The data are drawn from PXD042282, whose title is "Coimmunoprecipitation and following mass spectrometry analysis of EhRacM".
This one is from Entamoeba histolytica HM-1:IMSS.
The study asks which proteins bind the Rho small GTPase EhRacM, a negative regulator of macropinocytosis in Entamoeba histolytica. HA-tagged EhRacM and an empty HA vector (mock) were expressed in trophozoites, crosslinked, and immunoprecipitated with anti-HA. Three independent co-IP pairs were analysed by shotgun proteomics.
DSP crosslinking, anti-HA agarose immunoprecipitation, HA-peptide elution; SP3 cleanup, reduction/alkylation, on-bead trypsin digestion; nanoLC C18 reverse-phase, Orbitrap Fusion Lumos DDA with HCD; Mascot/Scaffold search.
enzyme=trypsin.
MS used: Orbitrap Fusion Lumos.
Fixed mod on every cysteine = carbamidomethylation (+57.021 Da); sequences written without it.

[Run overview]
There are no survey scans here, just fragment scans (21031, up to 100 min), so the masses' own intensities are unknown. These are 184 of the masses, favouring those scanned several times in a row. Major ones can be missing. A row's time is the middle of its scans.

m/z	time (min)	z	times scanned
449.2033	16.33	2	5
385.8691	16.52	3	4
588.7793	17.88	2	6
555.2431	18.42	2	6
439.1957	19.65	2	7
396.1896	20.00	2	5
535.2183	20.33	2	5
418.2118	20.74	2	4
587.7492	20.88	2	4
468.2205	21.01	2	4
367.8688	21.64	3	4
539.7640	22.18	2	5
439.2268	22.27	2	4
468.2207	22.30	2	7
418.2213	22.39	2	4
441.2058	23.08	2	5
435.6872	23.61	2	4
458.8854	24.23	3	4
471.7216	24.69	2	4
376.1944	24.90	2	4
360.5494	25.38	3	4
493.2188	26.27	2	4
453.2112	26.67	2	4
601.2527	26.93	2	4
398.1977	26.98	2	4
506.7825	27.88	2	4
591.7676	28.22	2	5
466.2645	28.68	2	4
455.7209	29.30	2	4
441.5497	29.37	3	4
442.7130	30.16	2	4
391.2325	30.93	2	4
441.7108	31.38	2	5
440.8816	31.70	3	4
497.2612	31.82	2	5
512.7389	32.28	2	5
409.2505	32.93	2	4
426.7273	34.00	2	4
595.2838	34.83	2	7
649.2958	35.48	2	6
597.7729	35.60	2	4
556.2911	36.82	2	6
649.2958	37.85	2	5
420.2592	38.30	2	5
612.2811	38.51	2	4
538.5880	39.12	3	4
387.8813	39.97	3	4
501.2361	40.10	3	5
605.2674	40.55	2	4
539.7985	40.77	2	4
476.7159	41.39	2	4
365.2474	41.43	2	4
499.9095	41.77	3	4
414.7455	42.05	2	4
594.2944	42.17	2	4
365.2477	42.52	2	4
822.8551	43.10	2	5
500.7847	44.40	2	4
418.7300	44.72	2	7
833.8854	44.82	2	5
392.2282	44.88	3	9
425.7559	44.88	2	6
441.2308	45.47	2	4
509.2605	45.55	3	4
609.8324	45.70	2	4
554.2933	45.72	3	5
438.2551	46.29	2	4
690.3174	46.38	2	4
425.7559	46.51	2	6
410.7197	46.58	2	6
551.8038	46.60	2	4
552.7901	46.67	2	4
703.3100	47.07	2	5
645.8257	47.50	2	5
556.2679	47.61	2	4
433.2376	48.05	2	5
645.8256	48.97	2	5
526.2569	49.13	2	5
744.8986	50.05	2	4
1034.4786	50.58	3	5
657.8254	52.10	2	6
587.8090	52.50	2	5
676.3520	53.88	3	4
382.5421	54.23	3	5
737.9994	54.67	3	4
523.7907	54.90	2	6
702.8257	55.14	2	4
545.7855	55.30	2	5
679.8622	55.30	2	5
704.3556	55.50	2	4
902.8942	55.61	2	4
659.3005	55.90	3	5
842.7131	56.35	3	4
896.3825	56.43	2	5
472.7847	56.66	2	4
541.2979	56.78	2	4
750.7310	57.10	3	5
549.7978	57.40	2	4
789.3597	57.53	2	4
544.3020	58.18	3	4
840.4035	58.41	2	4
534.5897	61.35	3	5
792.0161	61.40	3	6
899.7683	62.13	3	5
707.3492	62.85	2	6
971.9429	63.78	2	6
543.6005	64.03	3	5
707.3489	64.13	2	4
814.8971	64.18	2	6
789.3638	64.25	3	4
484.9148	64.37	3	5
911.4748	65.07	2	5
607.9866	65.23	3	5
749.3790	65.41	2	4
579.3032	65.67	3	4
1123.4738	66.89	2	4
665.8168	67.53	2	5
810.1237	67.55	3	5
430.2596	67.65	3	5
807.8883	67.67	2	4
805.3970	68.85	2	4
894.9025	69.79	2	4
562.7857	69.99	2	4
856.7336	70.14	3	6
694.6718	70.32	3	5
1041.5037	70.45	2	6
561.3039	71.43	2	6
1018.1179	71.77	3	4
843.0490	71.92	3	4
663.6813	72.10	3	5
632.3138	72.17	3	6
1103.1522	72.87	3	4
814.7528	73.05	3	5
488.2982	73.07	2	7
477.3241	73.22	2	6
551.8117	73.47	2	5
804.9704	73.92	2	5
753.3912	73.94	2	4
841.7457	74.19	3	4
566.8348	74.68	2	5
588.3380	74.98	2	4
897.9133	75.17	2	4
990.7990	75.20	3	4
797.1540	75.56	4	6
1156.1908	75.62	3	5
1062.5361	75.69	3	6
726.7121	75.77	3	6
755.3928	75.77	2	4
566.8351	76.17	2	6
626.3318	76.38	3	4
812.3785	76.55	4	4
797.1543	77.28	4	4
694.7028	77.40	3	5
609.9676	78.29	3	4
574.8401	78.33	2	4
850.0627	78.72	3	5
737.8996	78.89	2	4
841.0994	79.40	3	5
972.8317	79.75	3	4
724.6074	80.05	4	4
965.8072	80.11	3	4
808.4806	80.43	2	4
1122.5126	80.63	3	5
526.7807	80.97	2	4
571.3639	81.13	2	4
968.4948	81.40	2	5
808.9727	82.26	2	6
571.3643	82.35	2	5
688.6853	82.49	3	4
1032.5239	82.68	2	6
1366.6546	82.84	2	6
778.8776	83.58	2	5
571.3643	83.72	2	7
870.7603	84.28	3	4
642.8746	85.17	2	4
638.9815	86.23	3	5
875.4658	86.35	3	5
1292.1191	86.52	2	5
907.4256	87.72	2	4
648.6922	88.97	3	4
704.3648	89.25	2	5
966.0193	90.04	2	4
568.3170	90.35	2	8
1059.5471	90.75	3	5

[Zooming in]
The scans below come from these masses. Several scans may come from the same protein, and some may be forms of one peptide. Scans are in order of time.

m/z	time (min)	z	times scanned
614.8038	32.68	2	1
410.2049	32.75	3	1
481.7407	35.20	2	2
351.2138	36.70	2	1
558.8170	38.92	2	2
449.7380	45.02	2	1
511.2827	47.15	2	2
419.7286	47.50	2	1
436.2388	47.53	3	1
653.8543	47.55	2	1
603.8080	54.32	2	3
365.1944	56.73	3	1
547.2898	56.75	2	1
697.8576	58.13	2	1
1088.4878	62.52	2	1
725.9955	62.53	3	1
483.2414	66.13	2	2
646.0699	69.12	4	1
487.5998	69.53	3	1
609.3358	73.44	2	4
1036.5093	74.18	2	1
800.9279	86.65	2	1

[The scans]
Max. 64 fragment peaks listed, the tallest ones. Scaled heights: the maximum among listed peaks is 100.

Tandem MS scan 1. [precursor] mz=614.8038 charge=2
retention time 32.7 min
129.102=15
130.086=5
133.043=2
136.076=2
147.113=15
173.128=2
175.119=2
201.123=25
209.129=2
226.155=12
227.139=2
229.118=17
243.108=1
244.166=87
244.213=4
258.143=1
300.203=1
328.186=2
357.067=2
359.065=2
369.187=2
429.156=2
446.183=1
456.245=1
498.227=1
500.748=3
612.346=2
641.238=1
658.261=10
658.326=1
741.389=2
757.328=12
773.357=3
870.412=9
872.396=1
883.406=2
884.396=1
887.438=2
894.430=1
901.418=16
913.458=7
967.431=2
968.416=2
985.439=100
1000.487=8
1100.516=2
Peptide candidates:
1. DLVCERPDPK (confident)
From: Actinin-like protein, putative (EHI_164440, C4M1S6)
Assignments: 985.44 (b8), 244.17 (y2), 201.12 (a2), 229.12 (b2), 901.42 (y7), 129.10 (y1-H2O), 147.11 (y1), 226.16 (y2-H2O), 870.41 (b7), 1000.49 (y8), 130.09 (y1-NH3), 773.36 (b6), 500.75 (y8²⁺), 968.42 (b8-NH3), 741.39 (y6), 328.19 (b3), 227.14 (y2-NH3), 369.19 (int. RPD), 133.04 (imm C(cam)), 612.35 (y5), 883.41 (y7-H2O), 967.43 (b8-H2O), 446.18 (int. CER), 498.23 (int. ERPD), 456.25 (y4), 884.40 (y7-NH3)

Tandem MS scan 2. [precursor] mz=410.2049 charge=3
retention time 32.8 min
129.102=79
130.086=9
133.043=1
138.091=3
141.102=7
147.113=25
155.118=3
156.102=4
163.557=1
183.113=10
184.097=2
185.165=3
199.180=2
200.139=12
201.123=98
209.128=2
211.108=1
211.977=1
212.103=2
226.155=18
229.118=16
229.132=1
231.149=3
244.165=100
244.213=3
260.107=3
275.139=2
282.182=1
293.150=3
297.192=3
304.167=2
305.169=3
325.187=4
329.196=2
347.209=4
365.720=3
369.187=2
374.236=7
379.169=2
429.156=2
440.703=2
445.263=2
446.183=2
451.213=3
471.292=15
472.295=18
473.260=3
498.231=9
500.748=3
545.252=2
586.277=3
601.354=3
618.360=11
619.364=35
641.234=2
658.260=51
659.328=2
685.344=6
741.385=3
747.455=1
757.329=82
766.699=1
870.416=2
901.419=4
The same neutral mass as scan 1, at another charge and at about the same time. The peaks in common include scan 1's b2, b7, y1, y2, y6, y7 and y8²⁺.
Peptide candidates:
1. DLVCERPDPK (confident)
From: Actinin-like protein, putative (EHI_164440, C4M1S6)
Assignments: 244.17 (y2), 201.12 (a2), 129.10 (y1-H2O), 147.11 (y1), 226.16 (y2-H2O), 229.12 (b2), 498.23 (int. ERPD), 130.09 (y1-NH3), 901.42 (y7), 500.75 (y8²⁺), 451.21 (y7²⁺), 741.39 (y6), 369.19 (int. RPD), 446.18 (int. CER), 545.25 (int. VCER), 870.42 (b7), 133.04 (imm C(cam)), 211.11 (b2-H2O)

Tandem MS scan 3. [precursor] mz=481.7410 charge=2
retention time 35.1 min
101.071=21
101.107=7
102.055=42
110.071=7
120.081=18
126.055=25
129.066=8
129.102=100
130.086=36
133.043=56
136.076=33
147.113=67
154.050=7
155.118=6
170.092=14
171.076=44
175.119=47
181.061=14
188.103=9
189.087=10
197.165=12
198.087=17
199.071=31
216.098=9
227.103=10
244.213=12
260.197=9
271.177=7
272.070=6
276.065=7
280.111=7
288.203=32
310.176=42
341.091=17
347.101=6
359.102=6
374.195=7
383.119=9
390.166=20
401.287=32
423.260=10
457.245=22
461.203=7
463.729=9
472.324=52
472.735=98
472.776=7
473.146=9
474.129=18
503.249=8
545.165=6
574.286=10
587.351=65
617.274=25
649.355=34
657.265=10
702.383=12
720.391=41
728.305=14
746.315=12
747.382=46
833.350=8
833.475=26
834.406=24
Peptide candidates:
1. QSCDALIR (confident)
From: Actinin-like protein, putative (EHI_164440, C4M1S6)
Assignments: 472.74 (p-H2O²⁺), 587.35 (y5), 133.04 (imm C(cam)), 472.32 (y4), 175.12 (y1), 747.38 (y6), 401.29 (y3), 288.20 (y2), 199.07 (b2-NH3), 834.41 (y7), 101.07 (a1), 474.13 (b4-NH3), 198.09 (b2-H2O), 657.27 (b6-H2O), 473.15 (b4-H2O), 188.10 (a2), 216.10 (b2), 271.18 (y2-NH3), 374.20 (y6²⁺), 545.17 (b5-NH3), 347.10 (int. CDA), 359.10 (b3-NH3)
Probably mixed in: KLAPEYIK (2+, m/z 481.29): 147.11 (y1), 260.20 (y2), 423.26 (y3), 649.36 (y5), 702.38 (b6), 720.39 (y6), 833.48 (y7)

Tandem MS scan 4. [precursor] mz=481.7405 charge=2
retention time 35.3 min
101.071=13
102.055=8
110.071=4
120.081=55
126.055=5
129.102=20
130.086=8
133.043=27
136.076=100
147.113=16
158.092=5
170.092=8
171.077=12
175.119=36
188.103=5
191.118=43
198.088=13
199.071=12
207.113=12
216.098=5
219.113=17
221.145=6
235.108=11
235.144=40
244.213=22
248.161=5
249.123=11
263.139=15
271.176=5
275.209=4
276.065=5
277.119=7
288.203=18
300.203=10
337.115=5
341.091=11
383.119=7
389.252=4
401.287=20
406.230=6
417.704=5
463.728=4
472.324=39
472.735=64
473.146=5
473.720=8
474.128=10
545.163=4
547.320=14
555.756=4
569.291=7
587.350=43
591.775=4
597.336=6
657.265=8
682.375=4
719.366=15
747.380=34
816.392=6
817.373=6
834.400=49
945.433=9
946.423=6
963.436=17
The same precursor as scan 3 and at about the same time. The peaks in common include that scan's b2, y1, y2, y3, y4, y5 and y6.
Peptide candidates:
1. QSCDALIR (confident)
From: Actinin-like protein, putative (EHI_164440, C4M1S6)
Assignments: 472.74 (p-H2O²⁺), 587.35 (y5), 472.32 (y4), 175.12 (y1), 747.38 (y6), 133.04 (imm C(cam)), 401.29 (y3), 288.20 (y2), 101.07 (a1), 198.09 (b2-H2O), 199.07 (b2-NH3), 474.13 (b4-NH3), 657.27 (b6-H2O), 271.18 (y2-NH3), 216.10 (b2), 158.09 (y1-NH3), 473.15 (b4-H2O), 276.07 (int. CD), 188.10 (a2), 545.16 (b5-NH3)
Probably mixed in: VYAFEDGDGTNKK (3+, m/z 481.90): 147.11 (y1), 263.14 (b2), 275.21 (y2), 389.25 (y3), 547.32 (y5), 719.37 (y7), 834.40 (y8), 963.44 (y9)

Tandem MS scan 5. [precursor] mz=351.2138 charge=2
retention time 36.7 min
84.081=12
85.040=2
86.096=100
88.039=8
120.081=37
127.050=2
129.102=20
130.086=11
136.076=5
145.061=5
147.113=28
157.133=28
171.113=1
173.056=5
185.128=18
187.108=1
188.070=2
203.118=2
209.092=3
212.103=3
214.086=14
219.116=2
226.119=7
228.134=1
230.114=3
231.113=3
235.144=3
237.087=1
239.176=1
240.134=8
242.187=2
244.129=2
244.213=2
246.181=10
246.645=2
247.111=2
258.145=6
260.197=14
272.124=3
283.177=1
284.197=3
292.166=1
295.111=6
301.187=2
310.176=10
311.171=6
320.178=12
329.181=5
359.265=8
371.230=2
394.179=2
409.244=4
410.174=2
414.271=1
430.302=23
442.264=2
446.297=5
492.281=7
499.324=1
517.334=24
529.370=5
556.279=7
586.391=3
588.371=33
Peptide candidates:
1. DGVALVK (confident)
From: Actinin-like protein, putative (EHI_164440, C4M1S6)
Assignments: 86.10 (imm L/I), 147.11 (y1), 430.30 (y4), 129.10 (y1-H2O), 84.08 (imm K-NH3), 130.09 (y1-NH3), 246.18 (y2), 359.27 (y3), 88.04 (a1), 173.06 (b2), 145.06 (a2), 529.37 (y5), 284.20 (int. VAL), 586.39 (y6), 272.12 (b3), 244.13 (a3), 228.13 (int. GVA)
Probably mixed in: LAASVLK (2+, m/z 351.23): 185.13 (b2), 260.20 (y2), 442.26 (b5), 446.30 (y4), 517.33 (y5), 588.37 (y6)

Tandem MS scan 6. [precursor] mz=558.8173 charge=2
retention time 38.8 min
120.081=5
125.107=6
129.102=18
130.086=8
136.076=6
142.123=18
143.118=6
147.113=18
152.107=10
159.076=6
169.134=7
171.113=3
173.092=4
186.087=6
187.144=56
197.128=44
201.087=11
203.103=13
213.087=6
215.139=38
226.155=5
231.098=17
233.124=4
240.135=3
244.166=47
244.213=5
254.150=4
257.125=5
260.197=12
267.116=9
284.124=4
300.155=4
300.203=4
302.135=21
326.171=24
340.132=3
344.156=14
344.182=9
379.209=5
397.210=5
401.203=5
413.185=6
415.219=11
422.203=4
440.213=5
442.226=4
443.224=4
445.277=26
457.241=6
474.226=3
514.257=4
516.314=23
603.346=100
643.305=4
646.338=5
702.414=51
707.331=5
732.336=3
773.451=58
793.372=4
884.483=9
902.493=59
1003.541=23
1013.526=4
Peptide candidates:
1. LTEAVSAGQIK (confident)
From: Actinin-like protein, putative (EHI_164440, C4M1S6)
Assignments: 603.35 (y6), 902.49 (y9), 773.45 (y8), 187.14 (a2), 702.41 (y7), 197.13 (b2-H2O), 215.14 (b2), 445.28 (y4), 326.17 (b3-H2O), 516.31 (y5), 1003.54 (y10), 302.14 (int. TEA), 147.11 (y1), 129.10 (y1-H2O), 231.10 (int. TE), 344.16 (int. SAGQ), 203.10 (int. TE-CO), 260.20 (y2), 415.22 (b4), 201.09 (int. EA), 344.18 (b3), 884.48 (y9-H2O), 130.09 (y1-NH3), 186.09 (int. GQ), 213.09 (int. TE-H2O), 159.08 (int. SA), 143.12 (int. AV-CO), 257.13 (int. AGQ), 401.20 (int. TEAV), 397.21 (b4-H2O), 300.16 (int. EAV), 173.09 (int. EA-CO), 284.12 (int. TEA-H2O), 171.11 (int. AV)

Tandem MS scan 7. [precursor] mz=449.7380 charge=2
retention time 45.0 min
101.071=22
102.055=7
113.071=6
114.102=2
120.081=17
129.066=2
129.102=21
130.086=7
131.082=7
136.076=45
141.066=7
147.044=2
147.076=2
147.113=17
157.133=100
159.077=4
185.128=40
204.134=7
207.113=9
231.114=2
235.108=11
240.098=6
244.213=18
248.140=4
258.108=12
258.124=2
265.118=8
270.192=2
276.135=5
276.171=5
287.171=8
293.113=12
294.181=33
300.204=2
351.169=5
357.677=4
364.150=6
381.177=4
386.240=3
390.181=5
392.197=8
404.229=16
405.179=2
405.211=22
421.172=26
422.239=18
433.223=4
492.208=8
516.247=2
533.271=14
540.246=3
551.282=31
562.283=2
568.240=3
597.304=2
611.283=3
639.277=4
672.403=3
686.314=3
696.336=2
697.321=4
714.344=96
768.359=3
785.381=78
Peptide candidates:
1. LAYEQFK (confident)
From: Actinin-like protein, putative (EHI_164440, C4M1S6)
Assignments: 157.13 (a2), 714.34 (y5), 785.38 (y6), 136.08 (imm Y), 185.13 (b2), 294.18 (y2), 551.28 (y4), 421.17 (int. YEQ), 405.21 (y3-NH3), 101.07 (imm Q), 129.10 (y1-H2O), 422.24 (y3), 120.08 (imm F), 147.11 (y1), 404.23 (y3-H2O), 533.27 (y4-H2O), 293.11 (int. YE), 258.11 (int. EQ), 235.11 (int. AY), 207.11 (int. AY-CO), 265.12 (int. YE-CO), 492.21 (int. AYEQ), 102.06 (imm E), 130.09 (y1-NH3), 364.15 (int. AYE), 240.10 (int. EQ-H2O), 276.17 (y2-H2O), 276.14 (int. QF), 357.68 (y5²⁺), 697.32 (y5-NH3), 248.14 (int. QF-CO), 768.36 (y6-NH3), 568.24 (int. YEQF), 405.18 (int. EQF), 696.34 (y5-H2O)

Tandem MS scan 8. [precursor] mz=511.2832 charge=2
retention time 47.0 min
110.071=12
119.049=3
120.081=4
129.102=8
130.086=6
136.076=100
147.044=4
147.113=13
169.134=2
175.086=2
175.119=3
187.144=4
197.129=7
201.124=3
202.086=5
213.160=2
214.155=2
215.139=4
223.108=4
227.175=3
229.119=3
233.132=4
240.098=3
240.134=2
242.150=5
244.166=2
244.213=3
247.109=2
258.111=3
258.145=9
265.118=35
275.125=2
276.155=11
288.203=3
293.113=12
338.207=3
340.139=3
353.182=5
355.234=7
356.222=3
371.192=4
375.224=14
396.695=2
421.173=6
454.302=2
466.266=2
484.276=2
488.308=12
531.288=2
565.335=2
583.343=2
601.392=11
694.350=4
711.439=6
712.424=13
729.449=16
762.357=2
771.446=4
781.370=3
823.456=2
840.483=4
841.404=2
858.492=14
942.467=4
Peptide candidates:
1. YEQLLVEK (confident)
From: Actinin-like protein, putative (EHI_164440, C4M1S6)
Assignments: 136.08 (imm Y), 265.12 (a2), 729.45 (y6), 858.49 (y7), 375.22 (y3), 712.42 (y6-NH3), 147.11 (y1), 293.11 (b2), 488.31 (y4), 276.16 (y2), 601.39 (y5), 258.15 (y2-H2O), 129.10 (y1-H2O), 355.23 (int. QLL), 130.09 (y1-NH3), 421.17 (b3), 711.44 (y6-H2O), 353.18 (int. EQL-H2O), 242.15 (int. QL), 840.48 (y7-H2O), 371.19 (int. EQL), 356.22 (y6-H2O²⁺), 227.18 (int. LL), 201.12 (int. VE-CO), 229.12 (int. VE), 258.11 (int. EQ), 240.10 (int. EQ-H2O), 484.28 (int. EQLL), 454.30 (int. QLLV), 213.16 (int. LV), 214.16 (int. QL-CO)

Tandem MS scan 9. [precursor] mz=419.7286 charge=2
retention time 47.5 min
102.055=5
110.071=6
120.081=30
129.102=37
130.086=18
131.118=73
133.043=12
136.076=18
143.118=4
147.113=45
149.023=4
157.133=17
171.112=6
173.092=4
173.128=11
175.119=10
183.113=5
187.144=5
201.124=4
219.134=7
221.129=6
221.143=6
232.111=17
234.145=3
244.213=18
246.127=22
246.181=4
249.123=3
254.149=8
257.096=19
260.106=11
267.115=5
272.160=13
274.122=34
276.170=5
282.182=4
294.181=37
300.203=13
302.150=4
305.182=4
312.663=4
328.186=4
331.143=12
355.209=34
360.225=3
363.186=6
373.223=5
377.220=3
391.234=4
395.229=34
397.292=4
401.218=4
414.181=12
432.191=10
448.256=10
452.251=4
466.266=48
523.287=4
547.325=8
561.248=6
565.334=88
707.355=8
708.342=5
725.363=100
Peptide candidates:
1. LCVATFK (confident)
From: Actinin-like protein, putative (EHI_164440, C4M1S6)
Assignments: 725.36 (y6), 565.33 (y5), 466.27 (y4), 147.11 (y1), 294.18 (y2), 129.10 (y1-H2O), 395.23 (y3), 274.12 (b2), 120.08 (imm F), 246.13 (a2), 130.09 (y1-NH3), 232.11 (int. CV-CO), 272.16 (int. VAT), 331.14 (int. CVA), 133.04 (imm C(cam)), 260.11 (int. CV), 448.26 (y4-H2O), 432.19 (int. CVAT), 254.15 (int. VAT-H2O), 547.33 (y5-H2O), 707.36 (y6-H2O), 171.11 (int. VA), 363.19 (y6²⁺), 221.13 (int. TF-CO), 708.34 (y6-NH3), 276.17 (y2-H2O), 143.12 (int. VA-CO), 173.09 (int. AT), 377.22 (y3-H2O), 249.12 (int. TF)

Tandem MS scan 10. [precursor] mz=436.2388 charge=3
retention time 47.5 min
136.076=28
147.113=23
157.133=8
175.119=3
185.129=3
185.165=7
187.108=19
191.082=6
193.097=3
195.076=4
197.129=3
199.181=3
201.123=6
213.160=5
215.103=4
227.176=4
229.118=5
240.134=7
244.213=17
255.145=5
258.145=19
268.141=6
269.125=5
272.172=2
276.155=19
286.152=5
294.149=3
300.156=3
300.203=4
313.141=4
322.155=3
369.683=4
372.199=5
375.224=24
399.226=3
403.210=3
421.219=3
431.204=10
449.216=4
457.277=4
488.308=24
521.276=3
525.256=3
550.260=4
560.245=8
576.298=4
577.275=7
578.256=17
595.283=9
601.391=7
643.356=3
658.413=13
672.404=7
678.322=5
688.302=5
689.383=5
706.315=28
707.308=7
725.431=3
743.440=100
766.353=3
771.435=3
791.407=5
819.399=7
Relative to scan 8, the neutral mass is about 285.14 Da heavier. Shared peaks include that scan's y1, y2, y3, y4 and y5. Shifted by that mass: scan 8's b2 to 578.26 (b4 here), b3 to 706.32 (b5 here).
Peptide candidates:
1. ERYEQLLVEK (confident)
From: Actinin-like protein, putative (EHI_164440, C4M1S6)
Assignments: 706.32 (b5), 136.08 (imm Y), 488.31 (y4), 375.22 (y3), 147.11 (y1), 276.16 (y2), 258.15 (y2-H2O), 578.26 (b4), 431.20 (b3-H2O), 560.25 (b4-H2O), 185.17 (int. LV-CO), 601.39 (y5), 819.40 (b6), 577.28 (int. RYEQ), 268.14 (b2-H2O), 201.12 (int. VE-CO), 791.41 (a6), 213.16 (int. LV), 688.30 (b5-H2O), 269.13 (b2-NH3), 678.32 (a5), 286.15 (b2), 229.12 (int. VE), 550.26 (a4), 449.22 (b3), 227.18 (int. LL), 199.18 (int. LL-CO), 421.22 (a3)

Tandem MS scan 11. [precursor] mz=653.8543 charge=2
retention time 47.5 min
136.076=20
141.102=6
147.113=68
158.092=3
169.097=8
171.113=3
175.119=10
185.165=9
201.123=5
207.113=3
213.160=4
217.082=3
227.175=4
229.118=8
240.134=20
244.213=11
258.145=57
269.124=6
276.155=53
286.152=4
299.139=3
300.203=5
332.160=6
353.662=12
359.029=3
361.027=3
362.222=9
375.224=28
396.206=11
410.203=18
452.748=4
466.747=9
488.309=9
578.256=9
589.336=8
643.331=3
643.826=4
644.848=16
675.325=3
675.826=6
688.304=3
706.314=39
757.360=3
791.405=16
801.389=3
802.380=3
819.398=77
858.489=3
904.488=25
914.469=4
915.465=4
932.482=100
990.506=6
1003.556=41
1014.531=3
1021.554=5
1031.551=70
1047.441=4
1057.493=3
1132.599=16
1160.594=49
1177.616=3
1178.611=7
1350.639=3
The same neutral mass as scan 10, in a different charge state and at about the same time. Shared peaks include that scan's b2, b4, b5, b6, y1, y2, y3 and y4.
Peptide candidates:
1. ERYEQLLVEK (confident)
From: Actinin-like protein, putative (EHI_164440, C4M1S6)
Assignments: 932.48 (b7), 819.40 (b6), 1031.55 (b8), 147.11 (y1), 258.15 (y2-H2O), 276.16 (y2), 1160.59 (b9), 1003.56 (a8), 706.31 (b5), 375.22 (y3), 904.49 (a7), 136.08 (imm Y), 410.20 (b6²⁺), 791.41 (a6), 644.85 (p-H2O²⁺), 1132.60 (a9), 353.66 (b5²⁺), 578.26 (b4), 466.75 (b7²⁺), 488.31 (y4), 185.17 (int. LV-CO), 589.34 (y9²⁺), 229.12 (int. VE), 269.12 (b2-NH3), 1021.55 (y8), 201.12 (int. VE-CO), 915.47 (b7-NH3), 914.47 (b7-H2O), 213.16 (int. LV), 227.18 (int. LL), 286.15 (b2), 1014.53 (b8-NH3), 801.39 (b6-H2O), 802.38 (b6-NH3), 858.49 (y7), 688.30 (b5-H2O)

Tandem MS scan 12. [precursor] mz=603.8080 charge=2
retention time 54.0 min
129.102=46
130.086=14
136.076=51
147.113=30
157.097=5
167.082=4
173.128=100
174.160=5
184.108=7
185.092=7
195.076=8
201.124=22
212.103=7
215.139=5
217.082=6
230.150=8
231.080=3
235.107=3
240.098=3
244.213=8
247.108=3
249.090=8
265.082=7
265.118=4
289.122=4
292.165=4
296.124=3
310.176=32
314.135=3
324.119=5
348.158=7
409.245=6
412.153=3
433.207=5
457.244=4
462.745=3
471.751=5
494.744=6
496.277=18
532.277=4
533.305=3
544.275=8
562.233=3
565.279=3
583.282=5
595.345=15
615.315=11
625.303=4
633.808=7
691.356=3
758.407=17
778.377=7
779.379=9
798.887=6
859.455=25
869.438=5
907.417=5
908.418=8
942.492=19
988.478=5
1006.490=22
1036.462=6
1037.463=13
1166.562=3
Peptide candidates:
1. SIM[+15.9949]TYVSVYK (confident)
From: Actinin-like protein, putative (EHI_164440, C4M1S6)
Assignments: 173.13 (a2), 136.08 (imm Y), 129.10 (y1-H2O), 310.18 (y2), 147.11 (y1), 859.46 (y7), 201.12 (b2), 1006.49 (y8), 942.49 (y8-CH4SO), 496.28 (y4), 758.41 (y6), 595.35 (y5), 130.09 (y1-NH3), 249.09 (int. M[+15.9949]T), 348.16 (b3), 494.74 (y8-H2O²⁺), 409.25 (y3), 988.48 (y8-H2O), 292.17 (y2-H2O), 265.12 (int. TY), 231.08 (int. M[+15.9949]T-H2O), 247.11 (int. TY-H2O), 412.15 (int. M[+15.9949]TY)
Probably mixed in: NPSEITKEEYASFYK (3+, m/z 602.63): 212.10 (b2), 457.24 (y3), 544.28 (y4), 615.32 (y5), 778.38 (y6), 907.42 (y7), 1036.46 (y8)

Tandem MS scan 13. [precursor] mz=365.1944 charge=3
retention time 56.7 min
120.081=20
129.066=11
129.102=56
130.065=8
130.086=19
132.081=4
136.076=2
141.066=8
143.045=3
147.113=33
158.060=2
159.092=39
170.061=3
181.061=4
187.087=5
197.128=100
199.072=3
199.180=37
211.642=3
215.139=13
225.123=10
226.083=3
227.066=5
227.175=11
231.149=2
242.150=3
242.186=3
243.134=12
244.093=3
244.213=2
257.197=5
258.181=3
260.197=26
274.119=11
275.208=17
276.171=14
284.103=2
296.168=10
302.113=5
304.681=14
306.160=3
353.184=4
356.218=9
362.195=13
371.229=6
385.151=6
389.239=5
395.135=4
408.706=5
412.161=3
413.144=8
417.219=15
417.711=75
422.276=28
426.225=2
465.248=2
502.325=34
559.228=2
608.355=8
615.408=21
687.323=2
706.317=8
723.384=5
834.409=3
Peptide candidates:
1. ELQDWFKK (confident)
From: Actinin-like protein, putative (EHI_164440, C4M1S6)
Assignments: 417.71 (y6-NH3²⁺), 129.10 (y1-H2O), 159.09 (imm W), 147.11 (y1), 422.28 (y3), 120.08 (imm F), 130.09 (y1-NH3), 275.21 (y2), 417.22 (y6-H2O²⁺), 304.68 (y4²⁺), 276.17 (int. FK), 362.20 (y5²⁺), 215.14 (a2), 243.13 (b2), 274.12 (int. DW-CO), 225.12 (b2-H2O), 296.17 (y4-NH3²⁺), 608.36 (y4), 257.20 (y2-H2O), 723.38 (y5), 302.11 (int. DW), 353.18 (b3-H2O), 244.09 (int. QD), 242.15 (int. LQ), 834.41 (y6-NH3), 211.64 (y3²⁺), 258.18 (y2-NH3), 426.23 (y6²⁺)

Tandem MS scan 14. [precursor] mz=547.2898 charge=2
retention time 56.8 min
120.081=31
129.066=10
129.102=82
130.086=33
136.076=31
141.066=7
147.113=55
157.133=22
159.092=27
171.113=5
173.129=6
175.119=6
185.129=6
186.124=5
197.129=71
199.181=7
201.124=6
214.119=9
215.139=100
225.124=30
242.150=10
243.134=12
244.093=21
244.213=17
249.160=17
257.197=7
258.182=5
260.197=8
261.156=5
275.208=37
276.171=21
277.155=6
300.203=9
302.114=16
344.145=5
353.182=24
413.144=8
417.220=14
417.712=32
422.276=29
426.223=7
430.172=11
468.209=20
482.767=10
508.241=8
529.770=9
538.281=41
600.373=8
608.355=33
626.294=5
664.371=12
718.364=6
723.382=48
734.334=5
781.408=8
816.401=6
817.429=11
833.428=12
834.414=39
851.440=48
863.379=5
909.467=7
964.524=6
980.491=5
Same neutral mass as scan 13, at another charge and at about the same time. Shared peaks include scan 13's b2, y1, y2, y3, y4, y5 and y6²⁺.
Peptide candidates:
1. ELQDWFKK (confident)
From: Actinin-like protein, putative (EHI_164440, C4M1S6)
Assignments: 215.14 (a2), 129.10 (y1-H2O), 147.11 (y1), 851.44 (y6), 723.38 (y5), 538.28 (p-H2O²⁺), 834.41 (y6-NH3), 275.21 (y2), 130.09 (y1-NH3), 608.36 (y4), 417.71 (y6-NH3²⁺), 120.08 (imm F), 225.12 (b2-H2O), 422.28 (y3), 159.09 (imm W), 353.18 (b3-H2O), 244.09 (int. QD), 276.17 (int. FK), 468.21 (b4-H2O), 302.11 (int. DW), 417.22 (y6-H2O²⁺), 243.13 (b2), 833.43 (y6-H2O), 430.17 (int. QDW), 482.77 (y7²⁺), 242.15 (int. LQ), 257.20 (y2-H2O), 426.22 (y6²⁺), 964.52 (y7), 258.18 (y2-NH3)
Probably mixed in: KEYSPEEISAM[+15.9949]VIK (3+, m/z 547.28): 260.20 (y2), 508.24 (b4), 664.37 (y6), 734.33 (b6), 863.38 (b7)

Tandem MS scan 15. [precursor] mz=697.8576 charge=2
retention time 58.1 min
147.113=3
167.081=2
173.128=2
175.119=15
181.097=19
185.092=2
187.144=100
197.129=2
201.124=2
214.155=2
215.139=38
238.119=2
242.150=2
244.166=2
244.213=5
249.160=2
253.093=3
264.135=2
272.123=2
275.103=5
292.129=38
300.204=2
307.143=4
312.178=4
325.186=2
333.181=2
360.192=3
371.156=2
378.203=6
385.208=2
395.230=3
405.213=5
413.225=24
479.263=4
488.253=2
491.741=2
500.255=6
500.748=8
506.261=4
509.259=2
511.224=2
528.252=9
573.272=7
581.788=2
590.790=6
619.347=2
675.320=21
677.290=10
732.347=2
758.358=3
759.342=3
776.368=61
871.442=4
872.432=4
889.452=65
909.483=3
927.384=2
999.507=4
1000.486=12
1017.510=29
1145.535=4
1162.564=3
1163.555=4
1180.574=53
Peptide candidates:
1. TIYQLTFDTHR (confident)
From: Actinin-like protein, putative (EHI_164440, C4M1S6)
Assignments: 187.14 (a2), 889.45 (y7), 776.37 (y6), 1180.57 (y9), 215.14 (b2), 292.13 (int. YQ), 1017.51 (y8), 413.23 (y3), 675.32 (y5), 175.12 (y1), 1000.49 (y8-NH3), 528.25 (y4), 500.75 (y8-NH3²⁺), 590.79 (y9²⁺), 378.20 (b3), 500.26 (y8-H2O²⁺), 405.21 (int. IYQ), 506.26 (b4), 871.44 (y7-H2O), 1163.56 (y9-NH3), 872.43 (y7-NH3), 312.18 (y2), 999.51 (y8-H2O), 360.19 (b3-H2O), 758.36 (y6-H2O), 759.34 (y6-NH3), 1162.56 (y9-H2O), 214.16 (int. QL-CO), 509.26 (y8²⁺), 197.13 (b2-H2O), 264.14 (int. YQ-CO), 242.15 (int. QL), 488.25 (b4-H2O), 619.35 (b5), 581.79 (y9-H2O²⁺), 511.22 (y4-NH3)

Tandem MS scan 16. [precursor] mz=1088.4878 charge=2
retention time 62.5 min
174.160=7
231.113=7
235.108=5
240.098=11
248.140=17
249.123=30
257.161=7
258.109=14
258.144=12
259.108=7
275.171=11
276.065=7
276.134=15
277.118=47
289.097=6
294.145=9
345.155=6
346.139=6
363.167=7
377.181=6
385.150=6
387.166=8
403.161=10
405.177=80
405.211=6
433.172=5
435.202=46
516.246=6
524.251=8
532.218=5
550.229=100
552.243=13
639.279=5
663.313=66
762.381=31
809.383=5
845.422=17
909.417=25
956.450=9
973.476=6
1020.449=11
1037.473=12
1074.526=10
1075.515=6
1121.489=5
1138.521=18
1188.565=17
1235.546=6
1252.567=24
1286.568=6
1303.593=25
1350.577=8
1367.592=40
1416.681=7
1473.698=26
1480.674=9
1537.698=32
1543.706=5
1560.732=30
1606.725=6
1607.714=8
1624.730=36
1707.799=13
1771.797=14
Peptide candidates:
1. FEQFSGLDNTQM[+15.9949]VIDCQK (confident)
From: Actinin-like protein, putative (EHI_164440, C4M1S6)
Assignments: 550.23 (y4), 405.18 (b3), 663.31 (y5), 277.12 (b2), 435.20 (y3), 1367.59 (y11), 1624.73 (y14), 1537.70 (y13), 762.38 (y6), 249.12 (a2), 1560.73 (y14-CH4SO), 1473.70 (y13-CH4SO), 909.42 (y7), 1303.59 (y11-CH4SO), 1252.57 (y10), 1138.52 (y9), 248.14 (int. QF-CO), 1188.57 (y10-CH4SO), 845.42 (y7-CH4SO), 276.13 (int. QF), 258.11 (int. EQ), 1771.80 (y15), 552.24 (b4), 1707.80 (y15-CH4SO), 1037.47 (y8), 258.14 (y2-NH3), 275.17 (y2), 240.10 (int. EQ-H2O), 1020.45 (b9-H2O), 1074.53 (y9-CH4SO), 1480.67 (y12), 387.17 (b3-H2O), 1607.71 (y14-NH3), 524.25 (a4), 1350.58 (y11-NH3), 257.16 (y2-H2O), 363.17 (int. QFS), 276.07 (int. DC), 259.11 (b2-H2O), 1416.68 (y12-CH4SO), 289.10 (int. CQ), 1606.73 (y14-H2O), 973.48 (y8-CH4SO), 377.18 (a3), 345.16 (int. QFS-H2O), 1235.55 (y10-NH3), 405.21 (int. FSGL), 809.38 (b7), 235.11 (int. FS), 532.22 (y4-H2O), 1121.49 (b10-H2O), 639.28 (b5)

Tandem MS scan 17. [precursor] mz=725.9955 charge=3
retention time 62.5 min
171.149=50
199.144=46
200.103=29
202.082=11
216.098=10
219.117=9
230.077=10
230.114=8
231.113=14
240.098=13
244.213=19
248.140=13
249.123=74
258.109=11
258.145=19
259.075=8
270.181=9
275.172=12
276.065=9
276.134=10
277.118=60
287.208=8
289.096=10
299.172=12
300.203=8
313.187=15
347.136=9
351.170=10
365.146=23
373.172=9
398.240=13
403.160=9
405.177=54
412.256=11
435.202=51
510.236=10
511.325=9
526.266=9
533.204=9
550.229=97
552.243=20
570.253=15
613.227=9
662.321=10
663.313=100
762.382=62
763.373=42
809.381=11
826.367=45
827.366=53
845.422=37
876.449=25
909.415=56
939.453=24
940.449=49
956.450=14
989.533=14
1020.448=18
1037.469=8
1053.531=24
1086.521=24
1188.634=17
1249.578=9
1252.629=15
The same neutral mass as scan 16, at another charge and at about the same time. Recurring here: scan 16's b7, y2, y3, y4, y5, y6, y7 and y8.
Peptide candidates:
1. FEQFSGLDNTQM[+15.9949]VIDCQK (confident)
From: Actinin-like protein, putative (EHI_164440, C4M1S6)
Assignments: 663.31 (y5), 550.23 (y4), 249.12 (a2), 762.38 (y6), 277.12 (b2), 909.42 (y7), 405.18 (b3), 435.20 (y3), 845.42 (y7-CH4SO), 552.24 (b4), 258.15 (y2-NH3), 1020.45 (b9-H2O), 240.10 (int. EQ-H2O), 248.14 (int. QF-CO), 275.17 (y2), 202.08 (int. DN-CO), 258.11 (int. EQ), 809.38 (b7), 289.10 (int. CQ), 510.24 (y8-H2O²⁺), 230.08 (int. DN), 276.13 (int. QF), 216.10 (int. NT), 373.17 (int. SGLD), 533.20 (y4-NH3), 276.07 (int. DC), 1037.47 (y8), 230.11 (int. TQ)
Probably mixed in: VVAQLLTLM[+15.9949]DGM[+15.9949]K (2+, m/z 725.89): 199.14 (b2), 270.18 (b3), 351.17 (y3), 398.24 (b4), 511.33 (b5), 827.37 (y7), 940.45 (y8), 1053.53 (y9), 1252.63 (y11)

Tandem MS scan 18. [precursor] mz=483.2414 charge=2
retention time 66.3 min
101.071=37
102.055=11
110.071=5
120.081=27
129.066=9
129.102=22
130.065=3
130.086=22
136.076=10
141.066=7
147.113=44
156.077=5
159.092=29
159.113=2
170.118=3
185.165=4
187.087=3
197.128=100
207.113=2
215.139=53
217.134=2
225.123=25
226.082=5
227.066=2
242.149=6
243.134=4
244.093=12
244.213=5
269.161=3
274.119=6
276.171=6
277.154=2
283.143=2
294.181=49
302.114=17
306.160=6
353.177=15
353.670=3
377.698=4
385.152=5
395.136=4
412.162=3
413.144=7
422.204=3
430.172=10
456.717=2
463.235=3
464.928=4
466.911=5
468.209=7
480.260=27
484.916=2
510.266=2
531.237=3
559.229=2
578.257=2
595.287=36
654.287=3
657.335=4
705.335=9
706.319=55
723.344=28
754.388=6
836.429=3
Compared with scan 13, the neutral mass is about 128.09 Da lighter. Shared peaks include that scan's b2 and y1. Shifted by that mass: scan 13's y3 to 294.18 (y2 here), y4 to 480.26 (y3 here), y5 to 595.29 (y4 here).
Peptide candidates:
1. ELQDWFK (confident)
From: Actinin-like protein, putative (EHI_164440, C4M1S6)
Assignments: 706.32 (y5-NH3), 215.14 (a2), 294.18 (y2), 147.11 (y1), 101.07 (imm Q), 595.29 (y4), 159.09 (imm W), 723.34 (y5), 120.08 (imm F), 480.26 (y3), 225.12 (b2-H2O), 129.10 (y1-H2O), 130.09 (y1-NH3), 302.11 (int. DW), 244.09 (int. QD), 102.06 (a1), 430.17 (int. QDW), 705.34 (y5-H2O), 468.21 (b4-H2O), 276.17 (y2-H2O), 274.12 (int. DW-CO), 242.15 (int. LQ), 243.13 (b2), 836.43 (y6), 654.29 (b5-H2O), 463.24 (y3-NH3), 277.15 (y2-NH3), 578.26 (y4-NH3)

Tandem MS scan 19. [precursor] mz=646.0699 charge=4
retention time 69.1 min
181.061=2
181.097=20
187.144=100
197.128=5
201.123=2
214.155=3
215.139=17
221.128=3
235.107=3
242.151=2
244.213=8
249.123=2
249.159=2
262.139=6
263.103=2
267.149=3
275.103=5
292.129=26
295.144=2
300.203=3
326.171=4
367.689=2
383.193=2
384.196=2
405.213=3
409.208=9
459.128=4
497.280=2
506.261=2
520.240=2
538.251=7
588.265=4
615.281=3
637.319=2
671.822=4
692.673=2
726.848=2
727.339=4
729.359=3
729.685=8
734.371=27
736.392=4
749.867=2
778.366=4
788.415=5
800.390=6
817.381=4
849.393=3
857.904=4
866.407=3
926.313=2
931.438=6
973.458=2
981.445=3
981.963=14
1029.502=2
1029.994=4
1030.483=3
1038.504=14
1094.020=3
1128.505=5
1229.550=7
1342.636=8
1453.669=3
Peptide candidates:
1. TIYQLTFDTHRDQLDPVEFDK (confident)
From: Actinin-like protein, putative (EHI_164440, C4M1S6)
Assignments: 187.14 (a2), 734.37 (y6), 292.13 (int. YQ), 215.14 (b2), 1038.50 (y17²⁺), 981.96 (y16²⁺), 409.21 (y3), 538.25 (y4), 800.39 (y13²⁺), 262.14 (y2), 931.44 (y15²⁺), 197.13 (b2-H2O), 857.90 (y14²⁺), 326.17 (int. LDP), 588.27 (int. PVEFD), 1029.99 (y17-NH3²⁺), 405.21 (int. IYQ), 849.39 (y7), 221.13 (int. TF-CO), 214.16 (int. QL-CO), 1094.02 (y18-NH3²⁺), 235.11 (int. FD-CO), 367.69 (y6²⁺), 520.24 (y4-H2O), 242.15 (int. QL), 749.87 (y12²⁺), 637.32 (y5), 1029.50 (y17-H2O²⁺), 506.26 (b4), 973.46 (y16-NH3²⁺), 692.67 (y17³⁺), 263.10 (int. FD), 249.12 (int. TF)

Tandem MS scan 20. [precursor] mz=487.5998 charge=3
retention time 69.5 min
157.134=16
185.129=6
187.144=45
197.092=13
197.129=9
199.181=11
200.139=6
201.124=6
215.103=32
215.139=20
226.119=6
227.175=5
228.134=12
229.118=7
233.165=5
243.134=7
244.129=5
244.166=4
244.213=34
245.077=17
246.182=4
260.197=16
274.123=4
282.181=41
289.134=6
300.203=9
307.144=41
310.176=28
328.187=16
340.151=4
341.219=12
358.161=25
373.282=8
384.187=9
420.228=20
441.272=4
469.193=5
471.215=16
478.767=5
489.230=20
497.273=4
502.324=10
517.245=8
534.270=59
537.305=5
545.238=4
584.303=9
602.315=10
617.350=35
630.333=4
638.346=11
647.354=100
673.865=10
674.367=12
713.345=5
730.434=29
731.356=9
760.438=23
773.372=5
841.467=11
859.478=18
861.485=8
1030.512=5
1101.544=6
Peptide candidates:
1. DKSGTLELDELLK (confident)
From: Actinin-like protein, putative (EHI_164440, C4M1S6)
Assignments: 187.14 (y3²⁺), 617.35 (y5), 730.43 (y6), 358.16 (int. ELD), 489.23 (b5), 859.48 (y7), 471.22 (b5-H2O), 260.20 (y2), 841.47 (y7-H2O), 602.32 (b6), 502.32 (y4), 584.30 (b6-H2O), 731.36 (b7), 373.28 (y3), 226.12 (b2-H2O), 244.13 (b2), 537.31 (y9²⁺), 713.35 (b7-H2O), 340.15 (int. ELD-H2O)

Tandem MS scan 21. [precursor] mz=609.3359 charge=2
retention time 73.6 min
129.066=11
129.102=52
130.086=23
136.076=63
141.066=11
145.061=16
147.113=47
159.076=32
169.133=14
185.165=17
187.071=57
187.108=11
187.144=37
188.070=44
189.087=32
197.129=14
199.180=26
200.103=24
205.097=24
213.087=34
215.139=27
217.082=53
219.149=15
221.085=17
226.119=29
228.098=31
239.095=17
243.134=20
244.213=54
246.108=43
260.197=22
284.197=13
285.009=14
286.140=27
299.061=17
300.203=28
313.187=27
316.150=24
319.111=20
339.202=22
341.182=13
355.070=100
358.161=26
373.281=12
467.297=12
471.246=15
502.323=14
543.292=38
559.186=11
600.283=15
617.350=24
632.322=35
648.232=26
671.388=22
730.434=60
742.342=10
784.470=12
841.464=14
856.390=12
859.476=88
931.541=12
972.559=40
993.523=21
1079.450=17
Relative to scan 20, the neutral mass is about 243.12 Da lighter. Recurring here: that scan's y2, y3, y4, y5, y6 and y7. Shifted by that mass: that scan's b5 to 246.11 (b3 here).
Peptide candidates:
1. SGTLELDELLK (confident)
From: Actinin-like protein, putative (EHI_164440, C4M1S6)
Assignments: 859.48 (y7), 730.43 (y6), 129.10 (y1-H2O), 147.11 (y1), 246.11 (b3), 972.56 (y8), 228.10 (b3-H2O), 358.16 (int. ELD), 617.35 (y5), 130.09 (y1-NH3), 260.20 (y2), 145.06 (b2), 471.25 (int. LELD), 502.32 (y4), 841.46 (y7-H2O), 341.18 (b4-H2O), 373.28 (y3)

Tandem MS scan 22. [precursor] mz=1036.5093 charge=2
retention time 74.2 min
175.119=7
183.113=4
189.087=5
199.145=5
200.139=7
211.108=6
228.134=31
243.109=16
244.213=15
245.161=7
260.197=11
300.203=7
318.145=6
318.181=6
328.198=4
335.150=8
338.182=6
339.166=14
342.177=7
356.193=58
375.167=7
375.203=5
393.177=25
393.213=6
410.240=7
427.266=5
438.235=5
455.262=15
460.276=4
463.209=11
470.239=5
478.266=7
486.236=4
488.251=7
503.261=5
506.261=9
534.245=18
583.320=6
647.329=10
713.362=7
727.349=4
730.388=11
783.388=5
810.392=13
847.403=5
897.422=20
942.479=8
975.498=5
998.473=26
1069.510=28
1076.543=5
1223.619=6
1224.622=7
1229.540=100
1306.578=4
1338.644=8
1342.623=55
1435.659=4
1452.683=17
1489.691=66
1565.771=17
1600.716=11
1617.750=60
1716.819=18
Peptide candidates:
1. LNQVQFICATSYLAQCR (confident)
From: Actinin-like protein, putative (EHI_164440, C4M1S6)
Assignments: 1229.54 (y10), 1489.69 (y12), 1617.75 (y13), 356.19 (b3), 1342.62 (y11), 228.13 (b2), 1069.51 (y9), 998.47 (y8), 897.42 (y7), 1716.82 (y14), 534.25 (y4), 243.11 (int. NQ), 455.26 (b4), 339.17 (b3-NH3), 810.39 (y6), 730.39 (b6), 1600.72 (y13-NH3), 463.21 (y3), 647.33 (y5), 335.15 (y2), 713.36 (b6-NH3), 200.14 (a2), 342.18 (int. NQV), 175.12 (y1), 583.32 (b5), 338.18 (b3-H2O), 211.11 (b2-NH3), 427.27 (a4), 470.24 (int. NQVQ), 503.26 (int. QVQF), 438.24 (b4-NH3), 375.20 (int. VQF), 189.09 (int. TS), 328.20 (a3)

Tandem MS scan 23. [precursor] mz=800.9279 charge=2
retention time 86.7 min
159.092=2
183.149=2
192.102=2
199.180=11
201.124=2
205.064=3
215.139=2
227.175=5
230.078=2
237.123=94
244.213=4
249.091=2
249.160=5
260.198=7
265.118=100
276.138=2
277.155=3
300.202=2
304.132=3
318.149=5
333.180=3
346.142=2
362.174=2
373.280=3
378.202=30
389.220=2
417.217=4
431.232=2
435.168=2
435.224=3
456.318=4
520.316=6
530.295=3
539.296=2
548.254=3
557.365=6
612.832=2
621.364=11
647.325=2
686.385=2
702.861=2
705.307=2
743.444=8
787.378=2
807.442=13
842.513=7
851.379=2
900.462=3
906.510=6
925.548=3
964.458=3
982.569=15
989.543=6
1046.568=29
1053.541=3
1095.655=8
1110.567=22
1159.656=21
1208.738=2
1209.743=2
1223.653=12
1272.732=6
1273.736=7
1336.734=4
Peptide candidates:
1. TYILGM[+15.9949]VWTM[+15.9949]ILK (confident)
From: Actinin-like protein, putative (EHI_164440, C4M1S6)
Assignments: 265.12 (b2), 237.12 (a2), 378.20 (b3), 1046.57 (y9-CH4SO), 1110.57 (y9), 1159.66 (y10-CH4SO), 807.44 (y6), 1223.65 (y10), 199.18 (int. IL-CO), 621.36 (y5), 743.44 (y6-CH4SO), 260.20 (y2), 1273.74 (y11-CH4SO 13C), 842.51 (y7-CH4SO), 557.37 (y5-CH4SO), 906.51 (y7), 520.32 (y4), 1272.73 (y11-CH4SO), 989.54 (y8-CH4SO), 318.15 (int. LGM[+15.9949]), 227.18 (int. IL), 249.16 (int. YI-CO), 1336.73 (y11), 417.22 (int. LGM[+15.9949]V), 456.32 (y4-CH4SO), 373.28 (y3), 205.06 (int. GM[+15.9949]), 304.13 (int. GM[+15.9949]V), 1053.54 (y8), 530.30 (b5-H2O), 548.25 (int. WTM[+15.9949]I), 277.16 (int. YI), 435.17 (int. WTM[+15.9949]), 159.09 (imm W), 249.09 (int. TM[+15.9949]), 362.17 (int. TM[+15.9949]I), 431.23 (int. ILGM[+15.9949])

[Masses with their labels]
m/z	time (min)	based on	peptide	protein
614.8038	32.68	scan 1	DLVCERPDPK	Actinin-like protein, putative (C4M1S6)
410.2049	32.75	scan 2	DLVCERPDPK	Actinin-like protein, putative (C4M1S6)
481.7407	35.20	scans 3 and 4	QSCDALIR	Actinin-like protein, putative (C4M1S6)
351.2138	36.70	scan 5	DGVALVK	Actinin-like protein, putative (C4M1S6)
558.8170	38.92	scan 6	LTEAVSAGQIK	Actinin-like protein, putative (C4M1S6)
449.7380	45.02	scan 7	LAYEQFK	Actinin-like protein, putative (C4M1S6)
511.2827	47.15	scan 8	YEQLLVEK	Actinin-like protein, putative (C4M1S6)
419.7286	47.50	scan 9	LCVATFK	Actinin-like protein, putative (C4M1S6)
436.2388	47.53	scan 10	ERYEQLLVEK	Actinin-like protein, putative (C4M1S6)
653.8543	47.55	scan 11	ERYEQLLVEK	Actinin-like protein, putative (C4M1S6)
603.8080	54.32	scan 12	SIM[+15.9949]TYVSVYK	Actinin-like protein, putative (C4M1S6)
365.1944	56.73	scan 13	ELQDWFKK	Actinin-like protein, putative (C4M1S6)
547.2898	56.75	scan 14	ELQDWFKK	Actinin-like protein, putative (C4M1S6)
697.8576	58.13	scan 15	TIYQLTFDTHR	Actinin-like protein, putative (C4M1S6)
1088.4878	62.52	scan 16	FEQFSGLDNTQM[+15.9949]VIDCQK	Actinin-like protein, putative (C4M1S6)
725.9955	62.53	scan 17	FEQFSGLDNTQM[+15.9949]VIDCQK	Actinin-like protein, putative (C4M1S6)
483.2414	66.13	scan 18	ELQDWFK	Actinin-like protein, putative (C4M1S6)
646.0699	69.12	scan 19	TIYQLTFDTHRDQLDPVEFDK	Actinin-like protein, putative (C4M1S6)
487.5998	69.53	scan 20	DKSGTLELDELLK	Actinin-like protein, putative (C4M1S6)
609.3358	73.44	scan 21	SGTLELDELLK	Actinin-like protein, putative (C4M1S6)
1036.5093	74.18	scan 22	LNQVQFICATSYLAQCR	Actinin-like protein, putative (C4M1S6)
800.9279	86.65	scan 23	TYILGM[+15.9949]VWTM[+15.9949]ILK	Actinin-like protein, putative (C4M1S6)

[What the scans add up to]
- Scans 1, 2, 3, 4, 5, 6, 7, 8, 9, 10, 11, 12, 13, 14, 15, 16, 17, 18, 19, 20, 21, 22 and 23: 18 peptides of Actinin-like protein, putative (EHI_164440, C4M1S6). These scans cover residues 21-33, 76-118, 127-156, 357-364, 368-380, 423-429, 458-465 and 476-513 of its 522 residues.